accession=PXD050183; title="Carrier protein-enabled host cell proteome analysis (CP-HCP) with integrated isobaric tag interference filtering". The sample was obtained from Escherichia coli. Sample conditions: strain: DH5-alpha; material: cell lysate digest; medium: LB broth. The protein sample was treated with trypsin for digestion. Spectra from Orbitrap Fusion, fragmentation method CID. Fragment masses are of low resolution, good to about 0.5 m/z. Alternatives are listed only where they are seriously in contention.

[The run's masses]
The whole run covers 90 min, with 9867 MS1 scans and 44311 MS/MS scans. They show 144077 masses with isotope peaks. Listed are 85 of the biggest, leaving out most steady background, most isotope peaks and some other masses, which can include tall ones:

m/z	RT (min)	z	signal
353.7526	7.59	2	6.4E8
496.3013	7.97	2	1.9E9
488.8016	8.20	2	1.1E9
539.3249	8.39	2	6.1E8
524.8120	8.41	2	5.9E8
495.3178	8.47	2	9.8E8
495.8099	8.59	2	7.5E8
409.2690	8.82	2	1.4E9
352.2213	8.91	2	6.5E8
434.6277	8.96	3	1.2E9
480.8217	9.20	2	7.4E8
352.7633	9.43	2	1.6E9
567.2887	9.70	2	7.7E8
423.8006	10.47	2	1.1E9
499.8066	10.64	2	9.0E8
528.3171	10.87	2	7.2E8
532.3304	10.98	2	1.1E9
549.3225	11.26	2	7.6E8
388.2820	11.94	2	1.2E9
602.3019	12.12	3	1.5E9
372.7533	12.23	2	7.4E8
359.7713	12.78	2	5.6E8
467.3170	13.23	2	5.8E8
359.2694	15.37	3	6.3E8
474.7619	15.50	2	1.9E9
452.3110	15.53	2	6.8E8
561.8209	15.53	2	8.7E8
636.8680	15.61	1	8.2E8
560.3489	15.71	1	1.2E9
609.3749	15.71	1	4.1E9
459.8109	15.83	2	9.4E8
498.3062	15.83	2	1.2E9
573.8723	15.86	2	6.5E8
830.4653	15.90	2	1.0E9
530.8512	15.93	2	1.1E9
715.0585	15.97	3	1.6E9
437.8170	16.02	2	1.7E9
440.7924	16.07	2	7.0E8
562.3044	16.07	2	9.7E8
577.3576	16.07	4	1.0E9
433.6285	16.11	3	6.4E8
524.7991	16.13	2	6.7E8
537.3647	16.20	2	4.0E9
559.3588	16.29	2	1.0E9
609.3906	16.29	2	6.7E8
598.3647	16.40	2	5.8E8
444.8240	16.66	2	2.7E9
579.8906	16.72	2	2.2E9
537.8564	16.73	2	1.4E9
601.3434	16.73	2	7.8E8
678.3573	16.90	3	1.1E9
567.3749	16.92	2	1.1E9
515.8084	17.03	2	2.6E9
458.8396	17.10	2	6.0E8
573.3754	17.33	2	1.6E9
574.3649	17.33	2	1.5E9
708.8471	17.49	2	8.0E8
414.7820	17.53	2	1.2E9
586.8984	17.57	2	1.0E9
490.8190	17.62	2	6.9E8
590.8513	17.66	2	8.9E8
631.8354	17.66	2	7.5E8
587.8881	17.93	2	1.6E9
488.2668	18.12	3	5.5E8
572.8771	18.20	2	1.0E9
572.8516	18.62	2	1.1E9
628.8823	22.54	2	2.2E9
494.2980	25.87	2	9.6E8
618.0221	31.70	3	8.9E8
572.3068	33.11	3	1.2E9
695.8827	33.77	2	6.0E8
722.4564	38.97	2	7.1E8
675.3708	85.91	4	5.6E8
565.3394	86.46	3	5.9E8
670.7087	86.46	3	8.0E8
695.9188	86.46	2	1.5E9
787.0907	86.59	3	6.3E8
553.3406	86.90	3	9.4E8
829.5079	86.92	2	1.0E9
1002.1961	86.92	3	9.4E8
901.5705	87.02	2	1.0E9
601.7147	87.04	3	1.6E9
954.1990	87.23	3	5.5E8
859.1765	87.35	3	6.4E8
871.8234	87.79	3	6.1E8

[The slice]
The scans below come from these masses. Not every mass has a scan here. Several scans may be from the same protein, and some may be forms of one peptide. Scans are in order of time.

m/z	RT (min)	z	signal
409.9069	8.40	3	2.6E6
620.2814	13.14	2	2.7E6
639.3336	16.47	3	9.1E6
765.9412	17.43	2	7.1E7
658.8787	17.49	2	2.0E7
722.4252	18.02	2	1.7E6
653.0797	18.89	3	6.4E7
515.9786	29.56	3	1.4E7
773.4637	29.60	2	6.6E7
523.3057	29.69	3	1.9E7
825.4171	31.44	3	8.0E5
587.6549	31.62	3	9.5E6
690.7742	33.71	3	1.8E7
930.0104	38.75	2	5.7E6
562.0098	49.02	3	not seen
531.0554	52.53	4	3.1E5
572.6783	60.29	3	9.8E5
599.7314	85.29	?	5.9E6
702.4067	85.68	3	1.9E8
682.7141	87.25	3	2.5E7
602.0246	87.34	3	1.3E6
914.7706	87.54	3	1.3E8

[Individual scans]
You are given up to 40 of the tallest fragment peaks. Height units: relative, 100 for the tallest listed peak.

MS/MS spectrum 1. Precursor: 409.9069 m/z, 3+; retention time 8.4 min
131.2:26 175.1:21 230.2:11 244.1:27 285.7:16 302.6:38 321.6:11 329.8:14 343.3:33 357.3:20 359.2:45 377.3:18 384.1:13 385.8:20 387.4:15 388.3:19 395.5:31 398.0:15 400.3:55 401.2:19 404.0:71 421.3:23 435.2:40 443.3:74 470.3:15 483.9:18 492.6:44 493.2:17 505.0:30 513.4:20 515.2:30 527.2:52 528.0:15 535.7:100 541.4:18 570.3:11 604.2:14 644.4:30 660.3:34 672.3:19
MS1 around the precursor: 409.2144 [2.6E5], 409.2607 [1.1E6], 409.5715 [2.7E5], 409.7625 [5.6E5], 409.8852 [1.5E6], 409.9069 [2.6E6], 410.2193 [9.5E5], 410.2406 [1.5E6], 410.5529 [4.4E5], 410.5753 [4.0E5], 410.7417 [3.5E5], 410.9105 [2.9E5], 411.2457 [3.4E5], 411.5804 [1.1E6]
Proposed peptide: [TMT6plex]-TRPEGVPSR
Estimated confidence: 0.99
Protein: Lipid A biosynthesis lauroyltransferase (lpxL, P0ACV1)
Peak assignments: 404.0 (p-H2O 3+); 527.2 (b8 2+); 359.2 (y3); 435.2 (b6 2+); 515.2 (y5); 644.4 (y6); 244.1 (y2-H2O or b2 2+); 175.1 (y1); 385.8 (b5 2+); 357.3 (b4 2+); 483.9 (b7 2+); 470.3 (b2-NH3)

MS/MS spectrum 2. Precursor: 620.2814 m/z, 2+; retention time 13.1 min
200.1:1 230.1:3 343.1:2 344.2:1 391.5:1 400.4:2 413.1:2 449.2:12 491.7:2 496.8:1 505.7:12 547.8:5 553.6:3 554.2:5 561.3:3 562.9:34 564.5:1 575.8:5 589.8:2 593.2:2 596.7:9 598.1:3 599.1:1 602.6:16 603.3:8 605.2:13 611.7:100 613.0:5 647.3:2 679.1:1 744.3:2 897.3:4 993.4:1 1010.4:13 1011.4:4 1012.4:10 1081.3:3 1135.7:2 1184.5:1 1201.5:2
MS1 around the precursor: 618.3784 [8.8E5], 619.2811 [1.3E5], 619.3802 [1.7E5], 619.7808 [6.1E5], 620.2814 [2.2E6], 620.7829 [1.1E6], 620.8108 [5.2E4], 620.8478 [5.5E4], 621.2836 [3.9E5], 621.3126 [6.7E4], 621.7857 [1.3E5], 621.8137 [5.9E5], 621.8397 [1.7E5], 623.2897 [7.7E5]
Proposed peptide: not identified

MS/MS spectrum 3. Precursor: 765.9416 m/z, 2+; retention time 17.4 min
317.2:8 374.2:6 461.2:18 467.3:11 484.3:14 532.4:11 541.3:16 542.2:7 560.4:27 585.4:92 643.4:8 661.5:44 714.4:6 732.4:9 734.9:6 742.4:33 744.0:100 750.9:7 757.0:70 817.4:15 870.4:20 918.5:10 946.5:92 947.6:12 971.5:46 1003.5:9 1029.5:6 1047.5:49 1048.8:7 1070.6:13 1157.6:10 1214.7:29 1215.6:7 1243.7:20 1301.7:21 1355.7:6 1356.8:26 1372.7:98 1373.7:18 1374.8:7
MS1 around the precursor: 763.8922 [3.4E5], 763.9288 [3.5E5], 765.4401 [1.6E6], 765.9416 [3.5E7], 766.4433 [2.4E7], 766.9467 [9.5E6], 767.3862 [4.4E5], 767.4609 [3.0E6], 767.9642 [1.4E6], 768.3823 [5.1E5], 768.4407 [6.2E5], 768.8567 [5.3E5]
Proposed peptide: [TMT6plex]-SGSVTVGETPVIR
Estimated confidence: 0.99
Protein: PTS system glucose-specific EIIA component (crr, P69783)
Peak assignments: 585.4 (y5); 946.5 (b8); 757.0 (p-H2O 2+); 1047.5 (b9); 971.5 (y9); 661.5 (b5); 742.4 (b6-H2O); 1214.7 (y12); 560.4 (b4); 1356.8 (b12); 870.4 (y8); 1243.7 (b11); 461.2 (b3); 817.4 (b7); 484.3 (y4); 1070.6 (y10); 947.6 (b8 isotope); 532.4 (a4); 467.3 (y4-NH3); 918.5 (a8); 1157.6 (y11); 732.4 (a6); 317.2 (b1); 643.4 (b5-H2O); 1215.6 (y12 isotope); 714.4 (y6); 374.2 (b2); 1029.5 (b9-H2O)

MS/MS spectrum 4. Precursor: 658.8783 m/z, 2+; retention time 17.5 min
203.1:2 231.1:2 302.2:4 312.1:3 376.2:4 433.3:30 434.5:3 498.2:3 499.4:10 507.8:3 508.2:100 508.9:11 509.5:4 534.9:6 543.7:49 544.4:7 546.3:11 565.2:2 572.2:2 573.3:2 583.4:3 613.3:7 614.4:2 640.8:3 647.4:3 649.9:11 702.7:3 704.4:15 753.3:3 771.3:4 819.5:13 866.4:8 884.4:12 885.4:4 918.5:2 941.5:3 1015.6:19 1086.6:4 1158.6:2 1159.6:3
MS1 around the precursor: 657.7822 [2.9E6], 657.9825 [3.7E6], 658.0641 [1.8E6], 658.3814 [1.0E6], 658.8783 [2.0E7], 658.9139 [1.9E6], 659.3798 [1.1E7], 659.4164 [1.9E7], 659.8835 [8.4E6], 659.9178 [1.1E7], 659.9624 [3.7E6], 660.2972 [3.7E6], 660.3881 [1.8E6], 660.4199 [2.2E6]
Proposed peptide: MVAPVDGTIGK[TMT6plex]
Estimated confidence: 0.99
Protein: PTS system glucose-specific EIIA component (crr, P69783)
Peak assignments: 508.2 (y8 2+); 543.7 (y9 2+); 433.3 (y2); 1015.6 (y8); 704.4 (y5); 819.5 (y6); 884.4 (b9); 546.3 (y3); 649.9 (p-H2O 2+); 499.4 (y8-H2O 2+); 866.4 (b9-H2O); 613.3 (b6); 534.9 (y9-H2O 2+); 302.2 (b3); 1086.6 (y9); 376.2 (y1); 885.4 (b9 isotope); 771.3 (b8); 647.4 (y4); 941.5 (b10); 498.2 (b5); 753.3 (b8-H2O); 231.1 (b2); 918.5 (y7); 614.4 (b6 isotope); 203.1 (a2)

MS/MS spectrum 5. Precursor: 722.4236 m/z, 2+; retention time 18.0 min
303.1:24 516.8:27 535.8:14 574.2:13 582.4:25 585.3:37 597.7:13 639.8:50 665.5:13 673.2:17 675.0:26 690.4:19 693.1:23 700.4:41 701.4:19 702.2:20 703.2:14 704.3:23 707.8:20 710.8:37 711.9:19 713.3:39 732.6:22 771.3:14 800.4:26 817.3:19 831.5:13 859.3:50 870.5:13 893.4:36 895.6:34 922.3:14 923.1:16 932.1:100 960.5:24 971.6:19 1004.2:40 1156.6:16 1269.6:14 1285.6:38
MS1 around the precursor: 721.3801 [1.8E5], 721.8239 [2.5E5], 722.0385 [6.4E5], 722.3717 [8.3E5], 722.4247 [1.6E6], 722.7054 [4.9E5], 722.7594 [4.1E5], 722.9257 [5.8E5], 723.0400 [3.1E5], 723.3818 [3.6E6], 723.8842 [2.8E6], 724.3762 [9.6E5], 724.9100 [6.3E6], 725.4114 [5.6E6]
Relative to scan 3, the neutral mass is about 87.04 Da lighter. Shared peaks include scan 3's y5, y8 and y9. Moved by the same mass: scan 3's b5 to 574.2 (b4 here), b8 to 859.3 (b7 here), b9 to 960.5 (b8 here), b11 to 1156.6 (b10 here), b12 to 1269.6 (b11 here).
Proposed peptide: [TMT6plex]-GSVTVGETPVIR
Estimated confidence: 0.99
Protein: PTS system glucose-specific EIIA component (crr, P69783)
Peak assignments: 859.3 (b7); 713.3 (p-H2O 2+); 585.3 (y5); 960.5 (b8); 971.6 (y9); 673.2 (b5); 1156.6 (b10); 771.3 (y7); 535.8 (y10 2+); 1269.6 (b11); 870.5 (y8); 574.2 (b4)

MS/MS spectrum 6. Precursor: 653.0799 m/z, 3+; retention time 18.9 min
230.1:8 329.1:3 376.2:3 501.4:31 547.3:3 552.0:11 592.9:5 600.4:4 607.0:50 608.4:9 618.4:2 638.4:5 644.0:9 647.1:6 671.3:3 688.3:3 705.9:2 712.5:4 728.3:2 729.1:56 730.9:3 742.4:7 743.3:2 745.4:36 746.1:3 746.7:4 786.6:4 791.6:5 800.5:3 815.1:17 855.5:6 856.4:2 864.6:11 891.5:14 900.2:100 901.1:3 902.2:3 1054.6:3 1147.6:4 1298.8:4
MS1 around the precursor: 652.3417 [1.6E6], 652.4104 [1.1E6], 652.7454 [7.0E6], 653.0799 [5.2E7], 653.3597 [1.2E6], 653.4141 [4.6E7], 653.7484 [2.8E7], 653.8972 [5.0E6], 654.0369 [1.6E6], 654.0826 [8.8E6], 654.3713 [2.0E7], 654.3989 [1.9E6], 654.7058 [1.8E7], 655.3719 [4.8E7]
Proposed peptide: [TMT6plex]-VGDGIAIK[TMT6plex]PTGNK[TMT6plex]
Estimated confidence: 0.99
Protein: PTS system glucose-specific EIIA component (crr, P69783)
Peak assignments: 729.1 (y10 2+); 607.0 (b8 2+); 745.4 (y5); 501.4 (b3); 815.1 (y12 2+); 552.0 (y6 2+); 608.4 (y7 2+); 644.0 (y8 2+); 742.4 (b6); 855.5 (b7); 791.6 (b12 2+); 786.6 (y11 2+); 671.3 (b5); 547.3 (y3); 329.1 (b1); 376.2 (y1); 728.3 (y5-NH3); 743.3 (b6 isotope); 705.9 (b10 2+); 856.4 (b7 isotope)

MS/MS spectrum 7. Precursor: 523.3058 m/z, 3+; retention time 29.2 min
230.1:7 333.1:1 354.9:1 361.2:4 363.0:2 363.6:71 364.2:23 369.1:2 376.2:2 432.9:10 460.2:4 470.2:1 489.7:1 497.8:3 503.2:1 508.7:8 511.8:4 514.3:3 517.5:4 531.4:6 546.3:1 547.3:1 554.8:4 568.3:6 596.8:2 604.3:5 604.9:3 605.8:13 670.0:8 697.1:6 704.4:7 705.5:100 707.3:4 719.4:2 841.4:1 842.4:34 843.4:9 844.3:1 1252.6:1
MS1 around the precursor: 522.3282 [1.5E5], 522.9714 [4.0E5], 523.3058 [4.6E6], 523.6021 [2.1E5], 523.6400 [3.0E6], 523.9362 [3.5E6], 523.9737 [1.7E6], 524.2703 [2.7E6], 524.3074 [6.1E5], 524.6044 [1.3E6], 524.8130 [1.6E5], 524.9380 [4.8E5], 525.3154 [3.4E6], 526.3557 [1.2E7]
Proposed peptide: unknown

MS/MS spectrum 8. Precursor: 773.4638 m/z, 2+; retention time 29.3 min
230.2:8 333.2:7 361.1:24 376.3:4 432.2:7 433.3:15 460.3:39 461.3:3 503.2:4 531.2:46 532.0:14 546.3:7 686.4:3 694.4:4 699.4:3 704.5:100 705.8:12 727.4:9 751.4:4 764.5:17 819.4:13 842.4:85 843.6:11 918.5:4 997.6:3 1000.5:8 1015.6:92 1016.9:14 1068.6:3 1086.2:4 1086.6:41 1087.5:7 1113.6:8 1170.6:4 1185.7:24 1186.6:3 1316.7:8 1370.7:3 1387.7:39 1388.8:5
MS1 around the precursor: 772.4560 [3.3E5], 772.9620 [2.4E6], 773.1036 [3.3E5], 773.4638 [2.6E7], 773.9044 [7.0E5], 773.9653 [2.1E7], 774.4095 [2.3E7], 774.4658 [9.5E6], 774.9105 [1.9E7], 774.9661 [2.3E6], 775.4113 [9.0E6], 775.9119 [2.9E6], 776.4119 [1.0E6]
Against scan 4, the neutral mass is about 229.17 Da heavier. The peaks in common include scan 4's y1, y2, y3, y5, y6, y7, y8 and y9. Shifted by that mass: that scan's b2 to 460.3, b3 to 531.2, b5 to 727.4, b6 to 842.4, b8 to 1000.5.
Proposed peptide: [TMT6plex]-MVAPVDGTIGK[TMT6plex]
Estimated confidence: 0.99
Protein: PTS system glucose-specific EIIA component (crr, P69783)
Peak assignments: 704.5 (y5); 1015.6 (y8); 842.4 (b6); 531.2 (b3); 1086.6 (y9); 460.3 (b2); 361.1 (b1); 1185.7 (y10); 764.5 (p-H2O 2+); 433.3 (y2); 532.0 (b3 isotope); 819.4 (y6); 843.6 (b6 isotope); 727.4 (b5); 1113.6 (b9); 1000.5 (b8); 1087.5 (y9 isotope); 546.3 (y3); 432.2 (a2); 333.2 (a1); 1170.6 (b10); 503.2 (a3); 376.3 (y1); 918.5 (y7); 1186.6 (y10 isotope); 1068.6 (y9-H2O); 997.6 (y8-H2O); 686.4 (y5-H2O); 461.3 (b2 isotope); 699.4 (a5)

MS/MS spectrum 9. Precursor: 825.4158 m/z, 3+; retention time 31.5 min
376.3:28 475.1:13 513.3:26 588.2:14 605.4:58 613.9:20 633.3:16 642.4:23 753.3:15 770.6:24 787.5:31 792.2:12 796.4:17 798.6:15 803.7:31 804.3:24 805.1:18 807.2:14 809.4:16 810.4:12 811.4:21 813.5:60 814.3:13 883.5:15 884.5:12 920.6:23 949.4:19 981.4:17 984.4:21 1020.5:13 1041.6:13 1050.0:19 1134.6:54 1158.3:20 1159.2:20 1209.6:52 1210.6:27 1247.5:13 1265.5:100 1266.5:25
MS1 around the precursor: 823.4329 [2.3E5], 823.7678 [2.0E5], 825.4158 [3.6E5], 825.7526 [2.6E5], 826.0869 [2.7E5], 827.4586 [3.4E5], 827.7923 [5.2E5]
Proposed peptide: [TMT6plex]-TWMGDEANMPQTLQEHK[TMT6plex]
Estimated confidence: 0.99
Protein: Galactonate operon transcriptional repressor (dgoR, P31460)
Peak assignments: 1265.5 (b9); 605.4 (y8 2+); 1134.6 (b8); 1209.6 (y8); 787.5 (b12-H2O 2+); 376.3 (y1); 1210.6 (y8 isotope); 513.3 (y2); 1266.5 (b9 isotope); 770.6 (y4); 642.4 (y3); 984.4 (y6); 1050.0 (b16 2+); 949.4 (b6); 796.4 (b12 2+); 981.4 (b15 2+); 633.3 (b9 2+); 883.5 (y5); 1020.5 (b7); 1247.5 (b9-H2O)

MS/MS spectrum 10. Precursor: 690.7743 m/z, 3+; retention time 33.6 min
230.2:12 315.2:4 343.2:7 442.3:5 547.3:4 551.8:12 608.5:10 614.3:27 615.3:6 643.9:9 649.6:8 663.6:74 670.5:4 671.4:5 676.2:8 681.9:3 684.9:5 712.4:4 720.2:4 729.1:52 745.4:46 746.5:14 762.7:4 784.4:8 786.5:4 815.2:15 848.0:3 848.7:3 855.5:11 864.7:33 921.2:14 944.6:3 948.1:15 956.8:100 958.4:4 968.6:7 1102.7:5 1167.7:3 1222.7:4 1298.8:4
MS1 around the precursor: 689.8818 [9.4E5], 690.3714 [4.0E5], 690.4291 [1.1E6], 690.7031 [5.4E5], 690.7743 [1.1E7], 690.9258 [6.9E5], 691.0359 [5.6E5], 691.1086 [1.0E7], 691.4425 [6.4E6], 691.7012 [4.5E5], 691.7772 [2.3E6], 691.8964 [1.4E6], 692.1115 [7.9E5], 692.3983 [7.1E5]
Compared with scan 6, this peptide measures about 113.08 Da heavier. The peaks in common include that scan's y3, y5, y6 2+, y7 2+, y8 2+, y10 2+, y11 2+ and y12 2+. Moved by the same mass: that scan's b1 to 442.3 (b2 here), b3 to 614.3 (b4 here), b5 to 784.4 (b6 here), b6 to 855.5 (b7 here), b7 to 968.6 (b8 here).
Proposed peptide: [TMT6plex]-IVGDGIAIK[TMT6plex]PTGNK[TMT6plex]
Estimated confidence: 0.99
Protein: PTS system glucose-specific EIIA component (crr, P69783)
Peak assignments: 663.6 (b9 2+); 729.1 (y10 2+); 745.4 (y5); 864.7 (y13 2+); 614.3 (b4); 815.2 (y12 2+); 746.5 (y5 isotope); 551.8 (y6 2+); 855.5 (b7); 608.5 (y7 2+); 643.9 (y8 2+); 784.4 (b6); 968.6 (b8); 343.2 (b1); 615.3 (b4 isotope); 684.9 (p-H2O 3+); 1102.7 (y6); 671.4 (b5); 442.3 (b2); 762.7 (b11 2+); 712.4 (b10 2+); 315.2 (a1); 786.5 (y11 2+); 547.3 (y3); 848.0 (b13 2+)

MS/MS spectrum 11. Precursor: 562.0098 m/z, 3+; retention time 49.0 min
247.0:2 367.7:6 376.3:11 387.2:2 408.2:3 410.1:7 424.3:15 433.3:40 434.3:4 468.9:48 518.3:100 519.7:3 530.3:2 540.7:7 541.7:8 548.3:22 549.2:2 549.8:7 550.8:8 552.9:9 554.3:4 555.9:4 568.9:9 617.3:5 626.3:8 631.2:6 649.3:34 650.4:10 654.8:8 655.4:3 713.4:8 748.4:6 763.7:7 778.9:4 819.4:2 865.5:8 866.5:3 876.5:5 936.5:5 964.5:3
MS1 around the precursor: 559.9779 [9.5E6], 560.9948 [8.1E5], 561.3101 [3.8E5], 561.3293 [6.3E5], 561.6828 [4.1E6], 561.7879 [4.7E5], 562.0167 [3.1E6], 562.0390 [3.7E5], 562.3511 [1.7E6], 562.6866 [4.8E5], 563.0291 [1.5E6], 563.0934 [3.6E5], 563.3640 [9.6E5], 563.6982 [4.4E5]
Proposed peptide: [TMT6plex]-LPNPTLAVTDGK[TMT6plex]
Estimated confidence: 0.99
Protein: Protein YecM (yecM, P52007)
Peak assignments: 518.3 (b8 2+); 468.9 (b7 2+); 433.3 (y2); 649.3 (y4); 548.3 (y3); 424.3 (b6-H2O 2+); 376.3 (y1); 650.4 (y4 isotope); 568.9 (b9 2+); 626.3 (b10 2+); 654.8 (b11 2+); 865.5 (b6); 410.1 (y6 2+); 748.4 (y5); 936.5 (b7); 554.3 (b3); 434.3 (y2 isotope); 866.5 (b6 isotope); 549.2 (y3 isotope); 819.4 (y6); 530.3 (y3-H2O)

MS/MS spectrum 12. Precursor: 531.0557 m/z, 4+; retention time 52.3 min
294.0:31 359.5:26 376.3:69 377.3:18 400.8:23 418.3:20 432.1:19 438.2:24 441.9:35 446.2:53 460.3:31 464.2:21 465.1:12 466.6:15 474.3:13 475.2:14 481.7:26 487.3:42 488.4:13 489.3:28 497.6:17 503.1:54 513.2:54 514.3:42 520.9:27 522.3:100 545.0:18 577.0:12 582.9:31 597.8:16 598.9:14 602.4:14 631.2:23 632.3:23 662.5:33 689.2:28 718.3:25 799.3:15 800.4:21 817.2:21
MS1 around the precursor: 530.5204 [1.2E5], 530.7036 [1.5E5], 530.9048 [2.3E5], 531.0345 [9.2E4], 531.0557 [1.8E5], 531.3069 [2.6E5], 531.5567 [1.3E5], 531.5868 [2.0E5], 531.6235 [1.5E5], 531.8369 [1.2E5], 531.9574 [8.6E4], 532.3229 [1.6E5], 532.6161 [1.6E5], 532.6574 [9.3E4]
Proposed peptide: [TMT6plex]-STLTPVVISNM[Oxidation]DEIK[TMT6plex]
Estimated confidence: 0.90
Protein: PTS system glucose-specific EIIA component (crr, P69783)
Peak assignments: 376.3 (y1); 503.1 (a3); 489.3 (y2); 520.9 (b8 2+); 632.3 (b4); 464.2 (b7 2+); 817.2 (b13 2+); 418.3 (b2); 377.3 (y1 isotope); 597.8 (y8 2+)

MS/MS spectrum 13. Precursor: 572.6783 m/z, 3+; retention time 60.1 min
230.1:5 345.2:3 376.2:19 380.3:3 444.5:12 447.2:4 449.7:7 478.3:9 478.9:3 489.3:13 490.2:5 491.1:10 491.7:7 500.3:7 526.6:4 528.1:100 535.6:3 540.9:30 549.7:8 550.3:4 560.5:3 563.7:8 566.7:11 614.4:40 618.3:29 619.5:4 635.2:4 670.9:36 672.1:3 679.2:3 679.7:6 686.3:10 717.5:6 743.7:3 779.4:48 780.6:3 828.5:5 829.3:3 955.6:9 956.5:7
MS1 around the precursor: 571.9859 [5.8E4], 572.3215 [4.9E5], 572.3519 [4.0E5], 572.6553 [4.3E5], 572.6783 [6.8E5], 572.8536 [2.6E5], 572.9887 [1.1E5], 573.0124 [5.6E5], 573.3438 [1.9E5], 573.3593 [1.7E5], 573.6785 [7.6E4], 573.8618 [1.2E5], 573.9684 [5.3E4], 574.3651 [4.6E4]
Proposed peptide: [TMT6plex]-VHFGIDTVELK[TMT6plex]
Estimated confidence: 0.99
Protein: PTS system glucose-specific EIIA component (crr, P69783)
Peak assignments: 614.4 (b9 2+); 670.9 (b10 2+); 540.9 (b8-H2O 2+); 618.3 (y3); 376.2 (y1); 489.3 (y2); 566.7 (p-H2O 3+); 491.1 (b7-H2O 2+); 549.7 (b8 2+); 500.3 (b7 2+); 449.7 (b6 2+); 717.5 (y4); 490.2 (y2 isotope)

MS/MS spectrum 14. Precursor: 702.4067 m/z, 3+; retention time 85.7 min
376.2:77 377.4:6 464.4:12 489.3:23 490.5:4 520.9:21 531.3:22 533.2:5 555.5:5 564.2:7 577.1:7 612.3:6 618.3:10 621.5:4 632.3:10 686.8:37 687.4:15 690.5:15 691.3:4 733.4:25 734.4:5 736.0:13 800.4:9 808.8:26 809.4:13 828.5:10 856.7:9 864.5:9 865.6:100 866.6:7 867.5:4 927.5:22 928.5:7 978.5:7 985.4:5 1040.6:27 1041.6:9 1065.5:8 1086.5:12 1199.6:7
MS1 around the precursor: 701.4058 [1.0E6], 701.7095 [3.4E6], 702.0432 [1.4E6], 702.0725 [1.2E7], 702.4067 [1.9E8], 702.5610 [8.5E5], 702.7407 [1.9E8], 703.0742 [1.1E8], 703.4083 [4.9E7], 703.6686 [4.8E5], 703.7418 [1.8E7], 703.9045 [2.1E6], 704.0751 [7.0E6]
Against scan 12, this peptide measures about 16.00 Da lighter. The peaks in common include that scan's b4, b7 2+, b8 2+, y1 and y2. Moved by the same mass, divided by the ion's charge: that scan's b13 2+ to 808.8.
Proposed peptide: [TMT6plex]-STLTPVVISNMDEIK[TMT6plex]
Estimated confidence: 0.99
Protein: PTS system glucose-specific EIIA component (crr, P69783)
Peak assignments: 865.6 (b14 2+); 376.2 (y1); 686.8 (b11 2+); 1040.6 (b8); 808.8 (b13 2+); 733.4 (y4); 489.3 (y2); 927.5 (b7); 531.3 (b3); 520.9 (b8 2+); 464.4 (b7 2+); 632.3 (b4); 828.5 (b6); 618.3 (y3); 1041.6 (b8 isotope); 856.7 (b14-H2O 2+); 864.5 (y5); 1065.5 (y7); 564.2 (b9 2+); 928.5 (b7 isotope); 978.5 (y6); 377.4 (y1 isotope); 612.3 (b10-H2O 2+); 734.4 (y4 isotope); 533.2 (y7 2+); 555.5 (b9-H2O 2+); 621.5 (b10 2+)

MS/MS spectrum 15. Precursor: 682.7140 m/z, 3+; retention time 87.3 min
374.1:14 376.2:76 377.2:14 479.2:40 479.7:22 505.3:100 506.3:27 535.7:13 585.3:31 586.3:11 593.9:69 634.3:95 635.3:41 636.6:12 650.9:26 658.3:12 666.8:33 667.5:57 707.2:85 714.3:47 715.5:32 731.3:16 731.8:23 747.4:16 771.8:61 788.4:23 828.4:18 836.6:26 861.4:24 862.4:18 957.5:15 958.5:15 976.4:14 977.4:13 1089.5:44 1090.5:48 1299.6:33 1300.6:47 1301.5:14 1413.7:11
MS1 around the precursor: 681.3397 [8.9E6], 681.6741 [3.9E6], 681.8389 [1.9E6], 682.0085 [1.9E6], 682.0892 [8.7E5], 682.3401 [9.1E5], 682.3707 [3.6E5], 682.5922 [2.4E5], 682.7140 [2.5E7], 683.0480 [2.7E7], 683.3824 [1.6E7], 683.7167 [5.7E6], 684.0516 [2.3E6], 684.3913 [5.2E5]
Proposed peptide: VGDTVIEFDLPLLEEK[TMT6plex]
Estimated confidence: 0.99
Protein: PTS system glucose-specific EIIA component (crr, P69783)
Peak assignments: 505.3 (y2); 634.3 (y3); 707.2 (b13 2+); 376.2 (y1); 771.8 (b14 2+); 714.3 (b7); 1089.5 (b10); 635.3 (y3 isotope); 479.2 (y6 2+); 1299.6 (b12); 666.8 (y9 2+); 585.3 (b6); 506.3 (y2 isotope); 861.4 (b8); 788.4 (y11 2+); 731.8 (y10 2+); 828.4 (y12-H2O 2+); 747.4 (y4); 957.5 (y6); 377.2 (y1 isotope); 976.4 (b9); 374.1 (y4 2+); 535.7 (y7 2+); 586.3 (b6 isotope)

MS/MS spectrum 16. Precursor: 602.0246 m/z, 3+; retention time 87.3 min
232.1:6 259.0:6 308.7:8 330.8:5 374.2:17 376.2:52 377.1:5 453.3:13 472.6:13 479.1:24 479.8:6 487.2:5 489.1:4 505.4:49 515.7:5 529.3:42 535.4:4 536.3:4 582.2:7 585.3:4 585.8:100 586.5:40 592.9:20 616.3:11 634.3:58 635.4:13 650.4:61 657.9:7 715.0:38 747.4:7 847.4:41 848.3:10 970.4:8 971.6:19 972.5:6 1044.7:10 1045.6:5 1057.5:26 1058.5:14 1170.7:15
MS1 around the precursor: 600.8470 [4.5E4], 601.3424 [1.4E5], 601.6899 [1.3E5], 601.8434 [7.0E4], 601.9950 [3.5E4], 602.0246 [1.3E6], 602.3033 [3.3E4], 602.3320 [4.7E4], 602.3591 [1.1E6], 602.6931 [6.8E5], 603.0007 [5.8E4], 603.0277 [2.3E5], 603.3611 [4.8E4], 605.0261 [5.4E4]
Against scan 15, this peptide measures about 242.07 Da lighter. The peaks in common include scan 15's y1, y2, y3, y4, y4 2+ and y6 2+. Shifted by that mass, divided by the ion's charge: scan 15's b10 to 847.4 (b5 here), b12 to 1057.5 (b7 here), b13 2+ to 585.8 (b8 2+ here), b14 2+ to 650.4 (b9 2+ here).
Proposed peptide: [TMT6plex]-IEFDLPLLEEK[TMT6plex]
Estimated confidence: 0.99
Protein: PTS system glucose-specific EIIA component (crr, P69783)
Peak assignments: 585.8 (b8 2+); 650.4 (b9 2+); 634.3 (y3); 376.2 (y1); 505.4 (y2); 529.3 (b7 2+); 847.4 (b5); 715.0 (b10 2+); 1057.5 (b7); 479.1 (y6 2+); 374.2 (y4 2+); 1170.7 (b8); 1058.5 (b7 isotope); 635.4 (y3 isotope); 472.6 (b6 2+); 616.3 (y3-H2O); 848.3 (b5 isotope); 657.9 (y9-H2O 2+); 747.4 (y4); 487.2 (y2-H2O); 377.1 (y1 isotope)

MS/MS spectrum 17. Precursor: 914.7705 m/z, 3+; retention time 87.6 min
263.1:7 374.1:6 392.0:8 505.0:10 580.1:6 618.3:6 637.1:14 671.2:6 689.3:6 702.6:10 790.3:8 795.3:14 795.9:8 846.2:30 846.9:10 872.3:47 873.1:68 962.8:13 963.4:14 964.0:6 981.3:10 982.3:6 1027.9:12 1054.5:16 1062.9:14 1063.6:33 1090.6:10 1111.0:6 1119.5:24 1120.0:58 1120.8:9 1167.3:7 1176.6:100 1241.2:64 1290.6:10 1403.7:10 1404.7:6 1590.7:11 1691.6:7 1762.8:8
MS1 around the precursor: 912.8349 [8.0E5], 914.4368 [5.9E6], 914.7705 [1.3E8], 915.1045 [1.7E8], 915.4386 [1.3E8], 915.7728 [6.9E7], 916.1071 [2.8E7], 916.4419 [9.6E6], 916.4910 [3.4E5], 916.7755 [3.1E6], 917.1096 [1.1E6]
Proposed peptide: [TMT6plex]-ASDESELESLLDATAYEALLEDE
Estimated confidence: 0.90
Protein: Glycine cleavage system H protein (gcvH, P0A6U0)
Peak assignments: 1176.6 (b20 2+); 1120.0 (b19 2+); 872.3 (b15-H2O 2+); 846.2 (b14 2+); 1054.5 (b18-H2O 2+ or b18-NH3 2+); 795.3 (b13 2+); 1062.9 (b18 2+); 962.8 (b16 2+); 1027.9 (b17 2+); 1090.6 (b8); 981.3 (y8); 1290.6 (b10); 702.6 (b11 2+); 1403.7 (b11); 505.0 (y4); 392.0 (y3); 263.1 (y2); 1167.3 (b20-H2O 2+); 982.3 (y8 isotope); 1404.7 (b11 isotope); 374.1 (y3-H2O); 689.3 (y6); 618.3 (y5); 671.2 (y6-H2O)

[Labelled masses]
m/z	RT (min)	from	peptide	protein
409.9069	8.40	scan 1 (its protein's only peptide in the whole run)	[TMT6plex]-TRPEGVPSR	lpxL (rests on one peptide)
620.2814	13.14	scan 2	unassigned	-
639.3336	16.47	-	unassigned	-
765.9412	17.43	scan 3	[TMT6plex]-SGSVTVGETPVIR	crr
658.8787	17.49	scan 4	MVAPVDGTIGK[TMT6plex]	crr
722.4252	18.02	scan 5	[TMT6plex]-GSVTVGETPVIR	crr
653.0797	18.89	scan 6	[TMT6plex]-VGDGIAIK[TMT6plex]PTGNK[TMT6plex]	crr
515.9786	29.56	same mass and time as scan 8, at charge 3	[TMT6plex]-MVAPVDGTIGK[TMT6plex]	crr
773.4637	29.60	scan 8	[TMT6plex]-MVAPVDGTIGK[TMT6plex]	crr
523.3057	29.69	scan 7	unassigned	-
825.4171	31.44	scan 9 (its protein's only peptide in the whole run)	[TMT6plex]-TWMGDEANMPQTLQEHK[TMT6plex]	dgoR (rests on one peptide)
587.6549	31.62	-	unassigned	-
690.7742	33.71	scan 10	[TMT6plex]-IVGDGIAIK[TMT6plex]PTGNK[TMT6plex]	crr
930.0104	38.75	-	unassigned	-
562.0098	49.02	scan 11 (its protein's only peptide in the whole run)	[TMT6plex]-LPNPTLAVTDGK[TMT6plex]	yecM (rests on one peptide)
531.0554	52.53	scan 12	[TMT6plex]-STLTPVVISNM[Oxidation]DEIK[TMT6plex]	crr
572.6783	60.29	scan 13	[TMT6plex]-VHFGIDTVELK[TMT6plex]	crr
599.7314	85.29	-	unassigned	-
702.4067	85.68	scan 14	[TMT6plex]-STLTPVVISNMDEIK[TMT6plex]	crr
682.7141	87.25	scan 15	VGDTVIEFDLPLLEEK[TMT6plex]	crr
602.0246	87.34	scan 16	[TMT6plex]-IEFDLPLLEEK[TMT6plex]	crr
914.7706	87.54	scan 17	[TMT6plex]-ASDESELESLLDATAYEALLEDE	gcvH

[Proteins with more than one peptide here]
- Scans 3, 4, 5, 6, 8, 10, 12, 13, 14, 15 and 16: 9 peptides of PTS system glucose-specific EIIA component (crr, P69783). These scans cover residues 46-70, 90-100, 116-131, 134-148 and 154-166 of its 169 residues.